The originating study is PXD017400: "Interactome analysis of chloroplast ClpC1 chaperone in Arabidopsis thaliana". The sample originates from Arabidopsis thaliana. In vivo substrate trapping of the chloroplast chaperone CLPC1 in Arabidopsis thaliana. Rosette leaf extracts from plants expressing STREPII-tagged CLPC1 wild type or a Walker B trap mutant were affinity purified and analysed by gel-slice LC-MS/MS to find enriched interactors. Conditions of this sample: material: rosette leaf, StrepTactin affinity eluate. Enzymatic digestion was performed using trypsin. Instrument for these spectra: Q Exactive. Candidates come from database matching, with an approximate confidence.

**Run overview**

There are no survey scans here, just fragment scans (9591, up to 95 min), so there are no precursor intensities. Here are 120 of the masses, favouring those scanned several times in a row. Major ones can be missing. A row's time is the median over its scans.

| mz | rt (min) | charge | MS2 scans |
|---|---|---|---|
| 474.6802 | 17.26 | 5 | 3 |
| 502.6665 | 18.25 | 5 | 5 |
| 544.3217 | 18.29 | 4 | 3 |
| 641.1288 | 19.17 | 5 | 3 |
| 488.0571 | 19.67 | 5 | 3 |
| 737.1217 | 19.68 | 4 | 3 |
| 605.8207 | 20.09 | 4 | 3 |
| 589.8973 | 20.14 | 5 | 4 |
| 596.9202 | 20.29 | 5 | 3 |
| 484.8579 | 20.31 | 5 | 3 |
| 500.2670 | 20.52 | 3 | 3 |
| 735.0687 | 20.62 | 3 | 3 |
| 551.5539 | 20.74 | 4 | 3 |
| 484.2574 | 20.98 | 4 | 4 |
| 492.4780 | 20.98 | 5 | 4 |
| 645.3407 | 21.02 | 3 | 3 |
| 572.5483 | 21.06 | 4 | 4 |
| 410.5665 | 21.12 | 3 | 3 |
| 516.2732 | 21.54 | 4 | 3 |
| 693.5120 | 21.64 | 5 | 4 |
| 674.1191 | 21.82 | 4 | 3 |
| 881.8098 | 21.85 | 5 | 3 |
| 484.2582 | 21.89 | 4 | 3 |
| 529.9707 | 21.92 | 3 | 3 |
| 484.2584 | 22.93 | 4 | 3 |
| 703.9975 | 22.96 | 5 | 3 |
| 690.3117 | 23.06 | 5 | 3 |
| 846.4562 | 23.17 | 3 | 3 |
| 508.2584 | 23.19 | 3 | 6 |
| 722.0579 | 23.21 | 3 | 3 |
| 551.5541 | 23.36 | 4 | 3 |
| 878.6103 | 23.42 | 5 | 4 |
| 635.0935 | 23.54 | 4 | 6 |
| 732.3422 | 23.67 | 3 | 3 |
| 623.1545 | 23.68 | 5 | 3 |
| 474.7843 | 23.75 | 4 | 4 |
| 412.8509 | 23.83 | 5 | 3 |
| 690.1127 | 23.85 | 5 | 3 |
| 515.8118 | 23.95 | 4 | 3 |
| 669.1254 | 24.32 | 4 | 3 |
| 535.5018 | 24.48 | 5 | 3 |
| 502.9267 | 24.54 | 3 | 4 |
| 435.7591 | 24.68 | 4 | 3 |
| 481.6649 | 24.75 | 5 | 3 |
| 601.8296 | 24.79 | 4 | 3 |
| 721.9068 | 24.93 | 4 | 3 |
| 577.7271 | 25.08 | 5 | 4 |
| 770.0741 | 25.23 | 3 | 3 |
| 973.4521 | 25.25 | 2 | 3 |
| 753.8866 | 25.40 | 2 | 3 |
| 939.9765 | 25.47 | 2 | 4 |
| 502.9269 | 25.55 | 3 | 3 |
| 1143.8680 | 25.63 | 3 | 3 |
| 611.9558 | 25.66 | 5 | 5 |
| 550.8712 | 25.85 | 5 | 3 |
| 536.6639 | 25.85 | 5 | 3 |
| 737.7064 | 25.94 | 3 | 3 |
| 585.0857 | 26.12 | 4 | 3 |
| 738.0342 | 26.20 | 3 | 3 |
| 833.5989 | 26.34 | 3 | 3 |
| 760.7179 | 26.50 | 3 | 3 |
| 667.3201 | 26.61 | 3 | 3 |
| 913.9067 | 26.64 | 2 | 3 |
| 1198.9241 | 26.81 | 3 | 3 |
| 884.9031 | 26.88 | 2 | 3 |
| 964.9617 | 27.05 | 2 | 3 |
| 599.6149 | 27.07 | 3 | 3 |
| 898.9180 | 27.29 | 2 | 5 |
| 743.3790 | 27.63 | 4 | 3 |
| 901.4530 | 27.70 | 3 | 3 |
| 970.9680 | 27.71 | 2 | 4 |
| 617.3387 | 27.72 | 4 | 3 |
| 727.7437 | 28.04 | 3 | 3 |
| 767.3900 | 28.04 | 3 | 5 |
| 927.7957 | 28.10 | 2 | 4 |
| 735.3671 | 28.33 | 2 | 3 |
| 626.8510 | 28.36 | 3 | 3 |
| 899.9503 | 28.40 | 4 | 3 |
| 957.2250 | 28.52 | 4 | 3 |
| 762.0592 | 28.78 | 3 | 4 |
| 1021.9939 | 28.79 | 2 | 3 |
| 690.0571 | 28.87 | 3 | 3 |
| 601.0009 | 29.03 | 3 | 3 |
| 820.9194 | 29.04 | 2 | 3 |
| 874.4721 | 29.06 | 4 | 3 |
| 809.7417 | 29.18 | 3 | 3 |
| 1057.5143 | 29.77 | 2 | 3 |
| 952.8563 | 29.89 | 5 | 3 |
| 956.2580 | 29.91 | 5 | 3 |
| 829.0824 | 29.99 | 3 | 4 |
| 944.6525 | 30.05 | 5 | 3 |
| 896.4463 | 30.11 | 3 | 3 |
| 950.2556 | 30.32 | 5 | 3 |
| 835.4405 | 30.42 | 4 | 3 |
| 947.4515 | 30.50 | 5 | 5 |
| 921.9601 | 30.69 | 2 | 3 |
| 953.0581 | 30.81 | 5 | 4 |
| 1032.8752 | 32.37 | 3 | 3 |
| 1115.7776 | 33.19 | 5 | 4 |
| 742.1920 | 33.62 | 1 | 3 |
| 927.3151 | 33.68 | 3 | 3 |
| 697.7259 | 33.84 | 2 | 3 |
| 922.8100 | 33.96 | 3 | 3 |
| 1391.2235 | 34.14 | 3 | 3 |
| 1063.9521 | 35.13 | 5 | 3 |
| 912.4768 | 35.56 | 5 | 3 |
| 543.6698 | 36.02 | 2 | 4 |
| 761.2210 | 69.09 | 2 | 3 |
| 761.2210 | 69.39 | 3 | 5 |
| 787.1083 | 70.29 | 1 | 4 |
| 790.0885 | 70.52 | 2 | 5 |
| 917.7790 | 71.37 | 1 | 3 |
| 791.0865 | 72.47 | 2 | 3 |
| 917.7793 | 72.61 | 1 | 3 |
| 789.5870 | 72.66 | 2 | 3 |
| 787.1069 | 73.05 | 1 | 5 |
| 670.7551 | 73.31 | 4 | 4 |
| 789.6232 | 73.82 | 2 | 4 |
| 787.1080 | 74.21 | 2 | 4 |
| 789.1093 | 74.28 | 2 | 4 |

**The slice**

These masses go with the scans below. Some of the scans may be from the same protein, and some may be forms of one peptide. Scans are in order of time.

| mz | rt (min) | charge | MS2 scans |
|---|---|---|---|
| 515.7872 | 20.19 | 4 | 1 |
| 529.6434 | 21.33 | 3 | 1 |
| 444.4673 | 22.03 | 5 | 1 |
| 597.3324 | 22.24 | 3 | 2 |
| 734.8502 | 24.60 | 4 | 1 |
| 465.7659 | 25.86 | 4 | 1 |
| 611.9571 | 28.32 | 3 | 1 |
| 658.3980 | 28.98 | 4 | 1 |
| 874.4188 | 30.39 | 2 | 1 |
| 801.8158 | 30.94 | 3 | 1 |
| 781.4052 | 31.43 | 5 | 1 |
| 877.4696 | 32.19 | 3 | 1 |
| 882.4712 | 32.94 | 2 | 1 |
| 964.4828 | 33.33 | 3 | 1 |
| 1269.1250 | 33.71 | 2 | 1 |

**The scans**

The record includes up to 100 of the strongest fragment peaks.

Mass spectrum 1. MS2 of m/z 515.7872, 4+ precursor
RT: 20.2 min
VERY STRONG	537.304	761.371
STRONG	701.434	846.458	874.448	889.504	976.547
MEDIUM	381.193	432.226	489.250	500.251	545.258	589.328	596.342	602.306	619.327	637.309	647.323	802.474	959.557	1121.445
Ion assignments:
381.193	b8^2
500.251	b6
537.304	y12^2
619.327	a7
647.323	b7
701.434	y8
761.371	b8
802.474	y9
846.458	a9
874.448	b9
889.504	y10
976.547	y11
Top hit: GGRAASFNIIPSSTGAAKAVGK
Probability correct: 90%

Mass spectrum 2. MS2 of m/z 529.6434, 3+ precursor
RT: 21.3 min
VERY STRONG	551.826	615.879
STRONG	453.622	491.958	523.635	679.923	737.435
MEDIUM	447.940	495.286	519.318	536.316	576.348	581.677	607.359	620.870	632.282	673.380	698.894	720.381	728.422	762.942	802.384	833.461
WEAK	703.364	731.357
Ion assignments:
491.958	y13^3
495.286	y9^2
523.635	precursor-H2O^3
551.826	y10^2
576.348	b10^2
607.359	y11-NH3^2
615.879	y11^2
679.923	y12^2
720.381	y7
728.422	y13-H2O^2
737.435	y13^2
833.461	y8
Top hit: [+42.0106]-ADKKIRIGINGFGR
Probability correct: 98%

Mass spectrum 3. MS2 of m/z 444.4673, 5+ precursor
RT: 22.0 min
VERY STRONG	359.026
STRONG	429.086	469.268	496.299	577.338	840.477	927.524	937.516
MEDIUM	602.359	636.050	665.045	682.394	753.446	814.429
Ion assignments:
469.268	y9^2
496.299	y4
682.394	y6
753.446	y7
840.477	y8
927.524	b8
937.516	y9
Top hit: ILSTINRELLKPSASVALHR
Probability correct: 90%

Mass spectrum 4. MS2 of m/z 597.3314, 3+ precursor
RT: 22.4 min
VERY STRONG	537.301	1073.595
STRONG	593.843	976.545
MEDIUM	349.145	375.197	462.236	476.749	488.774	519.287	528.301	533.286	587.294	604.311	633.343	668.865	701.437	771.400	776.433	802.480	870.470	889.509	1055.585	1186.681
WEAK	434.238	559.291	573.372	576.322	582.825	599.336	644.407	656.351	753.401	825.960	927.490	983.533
Relative to scan 1, this peptide measures about 270.15 Da lighter. Recurring here: that scan's y8, y9, y10, y11 and y12^2. Moved by the same mass: scan 1's b9 to 604.311 (b6 here).
Ion assignments:
462.236	internal-SFNI
488.774	y11^2
528.301	y12-H2O^2
537.301	y12^2
573.372	y6
593.843	y13^2
604.311	b6
644.407	y7
701.437	y8
802.480	y9
889.509	y10
976.545	y11
1055.585	y12-H2O
1073.595	y12
1186.681	y13
Top hit: AASFNIIPSSTGAAKAVGK
Probability correct: 90%

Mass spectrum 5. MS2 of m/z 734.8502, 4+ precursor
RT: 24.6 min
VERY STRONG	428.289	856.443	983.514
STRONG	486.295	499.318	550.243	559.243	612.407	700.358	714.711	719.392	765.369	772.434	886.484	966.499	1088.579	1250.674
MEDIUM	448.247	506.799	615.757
Ion assignments:
428.289	y4
499.318	y5
550.243	b9-H2O^2
559.243	b9^2
612.407	y6
772.434	y7
886.484	y8
1088.579	y10
Top hit: EHEYKSDLDIVSNASC[+57.0215]TTNC[+57.0215]LAPLAK
Probability correct: 90%

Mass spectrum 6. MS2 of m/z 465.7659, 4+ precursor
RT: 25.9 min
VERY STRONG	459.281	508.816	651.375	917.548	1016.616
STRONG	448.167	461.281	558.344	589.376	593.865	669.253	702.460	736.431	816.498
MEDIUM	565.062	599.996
Ion assignments:
459.281	y8^2
461.281	y4
508.816	y9^2
558.344	y10^2
589.376	y5
593.865	y11^2
651.375	y12^2
702.460	y6
736.431	y14^2
816.498	y7
917.548	y8
1016.616	y9
Top hit: GISMAVDAVVTNLKSKAR
Probability correct: 99%

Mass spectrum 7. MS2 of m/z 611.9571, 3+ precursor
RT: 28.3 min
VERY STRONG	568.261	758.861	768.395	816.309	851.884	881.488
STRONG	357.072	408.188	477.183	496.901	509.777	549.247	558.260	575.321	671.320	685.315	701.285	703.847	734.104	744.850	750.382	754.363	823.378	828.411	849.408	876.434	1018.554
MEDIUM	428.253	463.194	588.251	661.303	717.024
Ion assignments:
477.183	b8^2
509.777	y8^2
568.261	b5-H2O
685.315	b11^2
701.285	b6
750.382	y6-H2O
758.861	b12^2
768.395	y6
816.309	b7
823.378	b13^2
851.884	b14^2
881.488	y7
1018.554	y8
Top hit: HAETFDDHLRFFEGL
Probability correct: 99%

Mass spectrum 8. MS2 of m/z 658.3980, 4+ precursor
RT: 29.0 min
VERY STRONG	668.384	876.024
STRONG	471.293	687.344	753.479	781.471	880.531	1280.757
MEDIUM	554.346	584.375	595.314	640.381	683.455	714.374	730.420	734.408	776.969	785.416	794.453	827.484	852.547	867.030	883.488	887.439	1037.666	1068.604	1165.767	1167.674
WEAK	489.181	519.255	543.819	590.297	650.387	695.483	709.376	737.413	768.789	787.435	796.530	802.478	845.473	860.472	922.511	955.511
Ion assignments:
471.293	y4
554.346	b6
584.375	y5
668.384	b7
683.455	y6
776.969	y16^2
781.471	b8
796.530	y7
827.484	y17^2
852.547	a9
867.030	y18-H2O^2
876.024	y18^2
880.531	b9
1037.666	y10
1165.767	y11
Top hit: ARAAALNIVPTSTGAAKAVALVLPNLK
Probability correct: 90%

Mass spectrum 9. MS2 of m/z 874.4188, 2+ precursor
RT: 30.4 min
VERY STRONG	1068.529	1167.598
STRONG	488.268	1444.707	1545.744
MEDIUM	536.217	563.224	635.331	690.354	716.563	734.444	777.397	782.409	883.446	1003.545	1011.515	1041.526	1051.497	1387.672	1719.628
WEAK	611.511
Ion assignments:
488.268	y4
563.224	b6-H2O
635.331	y5
782.409	y6
883.446	y7
1011.515	y8
1051.497	y9-NH3
1068.529	y9
1167.598	y10
1387.672	y12
1444.707	y13
1545.744	y14
Top hit: AMTGGYVGQTFFPRCI
Probability correct: 99%

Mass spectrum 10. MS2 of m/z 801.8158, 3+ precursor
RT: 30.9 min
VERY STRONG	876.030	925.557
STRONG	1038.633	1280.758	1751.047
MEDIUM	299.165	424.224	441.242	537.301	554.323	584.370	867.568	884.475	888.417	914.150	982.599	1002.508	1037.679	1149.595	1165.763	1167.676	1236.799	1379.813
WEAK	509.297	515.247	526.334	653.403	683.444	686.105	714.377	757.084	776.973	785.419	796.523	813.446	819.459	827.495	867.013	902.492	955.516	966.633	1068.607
Compared with scan 8, this peptide measures about 227.14 Da lighter. The peaks in common include scan 8's y5, y6, y7, y10, y11, y16^2, y17^2 and y18^2. Shifted by that mass: that scan's b7 to 441.242 (b5 here), b8 to 554.323 (b6 here), b9 to 653.403 (b7 here).
Ion assignments:
424.224	b5-NH3
441.242	b5
515.247	internal-PTSTGA
526.334	a6
537.301	b6-NH3
554.323	b6
584.370	y5
653.403	b7
683.444	y6
776.973	y16^2
796.523	y7
827.495	y17^2
867.013	y18-H2O^2
867.568	y8
876.030	y18^2
925.557	y19^2
966.633	y9
1037.679	y10
1165.763	y11
1236.799	y12
1751.047	y18
Top hit: AAALNIVPTSTGAAKAVALVLPNLK
Probability correct: 99%

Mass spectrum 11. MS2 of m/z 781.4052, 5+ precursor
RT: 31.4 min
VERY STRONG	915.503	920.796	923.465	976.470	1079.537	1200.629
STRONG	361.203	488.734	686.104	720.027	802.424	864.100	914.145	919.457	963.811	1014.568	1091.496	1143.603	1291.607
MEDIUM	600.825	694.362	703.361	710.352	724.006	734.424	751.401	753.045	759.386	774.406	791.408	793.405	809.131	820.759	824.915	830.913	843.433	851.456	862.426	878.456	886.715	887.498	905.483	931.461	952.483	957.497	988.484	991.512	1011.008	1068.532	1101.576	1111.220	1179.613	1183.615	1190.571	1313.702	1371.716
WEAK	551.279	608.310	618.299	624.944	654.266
Ion assignments:
361.203	y2
488.734	y8^2
600.825	b11^2
710.352	y12^2
720.027	y19^3
753.045	y20^3
802.424	b7
824.915	y14^2
864.100	y23^3
915.503	b8
919.457	y7
920.796	y25^3
963.811	y26^3
976.470	y8
1011.008	y18^2
1014.568	b9
1079.537	y19^2
1091.496	y9
1143.603	b10
1179.613	y21^2
1183.615	b11-NH3
1190.571	y10
1200.629	b11
1291.607	y11
1313.702	b12
1371.716	y25-H2O^2
Top hit: VINDRFGIVEGLMTTVHSITATQKTVDGPSMKDWR
Probability correct: 99%

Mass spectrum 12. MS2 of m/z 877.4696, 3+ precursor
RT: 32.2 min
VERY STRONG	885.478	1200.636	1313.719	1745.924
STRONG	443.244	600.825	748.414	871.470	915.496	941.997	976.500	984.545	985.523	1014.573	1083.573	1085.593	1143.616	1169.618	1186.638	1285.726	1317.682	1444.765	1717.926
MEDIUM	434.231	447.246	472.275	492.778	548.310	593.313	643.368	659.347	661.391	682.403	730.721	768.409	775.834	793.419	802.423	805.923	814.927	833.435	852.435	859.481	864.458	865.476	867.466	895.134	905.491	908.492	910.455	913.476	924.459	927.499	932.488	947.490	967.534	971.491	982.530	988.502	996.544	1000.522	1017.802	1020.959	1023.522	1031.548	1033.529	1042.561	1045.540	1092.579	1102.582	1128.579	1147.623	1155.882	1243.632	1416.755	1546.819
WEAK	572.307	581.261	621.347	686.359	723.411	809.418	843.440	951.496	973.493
Against scan 11, this peptide measures about 1272.60 Da lighter. Recurring here: scan 11's b7, b8, b9, b10, b11, b11^2 and b12. Shifted by that mass, divided by the ion's charge: scan 11's y19^2 to 443.244 (y8^2 here).
Ion assignments:
434.231	y8-H2O^2
443.244	y8^2
492.778	y9^2
548.310	y5
572.307	b10^2
600.825	b11^2
659.347	y12^2
661.391	y6
748.414	y7
802.423	b7
814.927	b15-H2O^2
864.458	b16-H2O^2
867.466	y8-H2O
871.470	precursor-H2O^3
885.478	y8
915.496	b8
941.997	b17^2
976.500	b18-H2O^2
984.545	y9
985.523	b18^2
1014.573	b9
1033.529	b19-NH3^2
1083.573	b20-H2O^2
1085.593	y10
1092.579	b20^2
1143.616	b10
1169.618	y11-NH3
1186.638	y11
1200.636	b11
1285.726	a12
1313.719	b12
1317.682	y12
1444.765	b13
1717.926	a16
1745.924	b16
Top hit: VINDRFGIVEGLMTTVHSITATQK
Probability correct: 99%

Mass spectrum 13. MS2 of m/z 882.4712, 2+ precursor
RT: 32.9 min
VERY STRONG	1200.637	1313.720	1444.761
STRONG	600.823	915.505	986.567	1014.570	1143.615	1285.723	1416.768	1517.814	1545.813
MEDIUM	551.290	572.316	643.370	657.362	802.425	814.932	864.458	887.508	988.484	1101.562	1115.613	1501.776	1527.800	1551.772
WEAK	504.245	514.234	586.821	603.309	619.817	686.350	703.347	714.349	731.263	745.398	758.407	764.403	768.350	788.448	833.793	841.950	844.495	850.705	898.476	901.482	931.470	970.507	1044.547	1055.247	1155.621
Against scan 12, this peptide measures about 866.46 Da lighter. Recurring here: scan 12's b8, b9, b10, b10^2, b11, b11^2, b12 and b13.
Ion assignments:
572.316	b10^2
600.823	b11^2
657.362	b12^2
745.398	b6
764.403	b14-H2O^2
802.425	b7
814.932	b15-H2O^2
887.508	a8
898.476	b8-NH3
915.505	b8
1014.570	b9
1115.613	a10
1143.615	b10
1200.637	b11
1285.723	a12
1313.720	b12
1416.768	a13
1444.761	b13
1517.814	a14
1527.800	b14-H2O
1545.813	b14
1551.772	y14
Top hit: VINDRFGIVEGLMTTV
Probability correct: 99%

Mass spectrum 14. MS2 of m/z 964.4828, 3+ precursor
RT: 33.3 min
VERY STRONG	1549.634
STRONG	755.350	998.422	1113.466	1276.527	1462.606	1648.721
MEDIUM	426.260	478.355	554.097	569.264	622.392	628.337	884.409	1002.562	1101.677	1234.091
Ion assignments:
569.264	y5
628.337	b7
755.350	y6
998.422	y8
1002.562	b10
1113.466	y9
1276.527	y10
1462.606	y11
1549.634	y12
1648.721	y13
Top hit: AGIALSDKFVKLVSWYDNEWGYSSR
Probability correct: 90%

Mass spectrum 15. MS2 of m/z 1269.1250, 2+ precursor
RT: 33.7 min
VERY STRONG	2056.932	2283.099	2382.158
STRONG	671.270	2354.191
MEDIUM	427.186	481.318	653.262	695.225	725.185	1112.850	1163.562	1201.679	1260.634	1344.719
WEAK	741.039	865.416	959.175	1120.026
Ion assignments:
481.318	y4
1344.719	y12
2056.932	b17
2283.099	b19
2382.158	b20
Top hit: LVSWYDNEWGYSSRVVDLIVH
Probability correct: 60%

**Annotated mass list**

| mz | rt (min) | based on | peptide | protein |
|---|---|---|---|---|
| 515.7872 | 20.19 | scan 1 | GGRAASFNIIPSSTGAAKAVGK | GAPC2 (or a close relative) |
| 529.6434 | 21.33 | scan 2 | [+42.0106]-ADKKIRIGINGFGR | GAPC2 (or a close relative) |
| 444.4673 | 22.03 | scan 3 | ILSTINRELLKPSASVALHR | RPT3 |
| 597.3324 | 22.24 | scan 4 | AASFNIIPSSTGAAKAVGK | GAPC2 (or a close relative) |
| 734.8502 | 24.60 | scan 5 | EHEYKSDLDIVSNASC[+57.0215]TTNC[+57.0215]LAPLAK | GAPC2 (or a close relative) |
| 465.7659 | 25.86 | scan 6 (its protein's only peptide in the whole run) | GISMAVDAVVTNLKSKAR | CPN60 (rests on one peptide) |
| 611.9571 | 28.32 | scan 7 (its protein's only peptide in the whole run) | HAETFDDHLRFFEGL | LYSA1 (or a close relative) (rests on one peptide) |
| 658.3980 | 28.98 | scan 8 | ARAAALNIVPTSTGAAKAVALVLPNLK | GAPA1 (or a close relative) |
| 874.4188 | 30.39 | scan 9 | AMTGGYVGQTFFPRCI | RCE1 |
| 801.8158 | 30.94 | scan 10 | AAALNIVPTSTGAAKAVALVLPNLK | GAPA1 (or a close relative) |
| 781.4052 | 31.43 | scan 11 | VINDRFGIVEGLMTTVHSITATQKTVDGPSMKDWR | GAPC2 (or a close relative) |
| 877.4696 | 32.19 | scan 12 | VINDRFGIVEGLMTTVHSITATQK | GAPC2 (or a close relative) |
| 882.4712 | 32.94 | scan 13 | VINDRFGIVEGLMTTV | GAPC2 (or a close relative) |
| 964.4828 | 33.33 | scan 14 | AGIALSDKFVKLVSWYDNEWGYSSR | GAPC2 (or a close relative) |
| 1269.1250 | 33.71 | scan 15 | LVSWYDNEWGYSSRVVDLIVH (uncertain) | GAPC2 (or a close relative), if the peptide is right |

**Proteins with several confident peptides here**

- Scans 1, 2, 4, 5, 11, 12, 13 and 14: 8 peptides of Glyceraldehyde-3-phosphate dehydrogenase GAPC2, cytosolic (GAPC2, Q9FX54). These scans cover residues 2-15, 141-223 and 303-327 of its 338 residues. Each could also come from a close relative. Scan 15 may belong here too.
- Scans 8 and 10: 2 peptides of Glyceraldehyde-3-phosphate dehydrogenase GAPA1, chloroplastic (GAPA1, P25856). These scans cover residues 259-285 of its 396 residues. Each could also come from a close relative.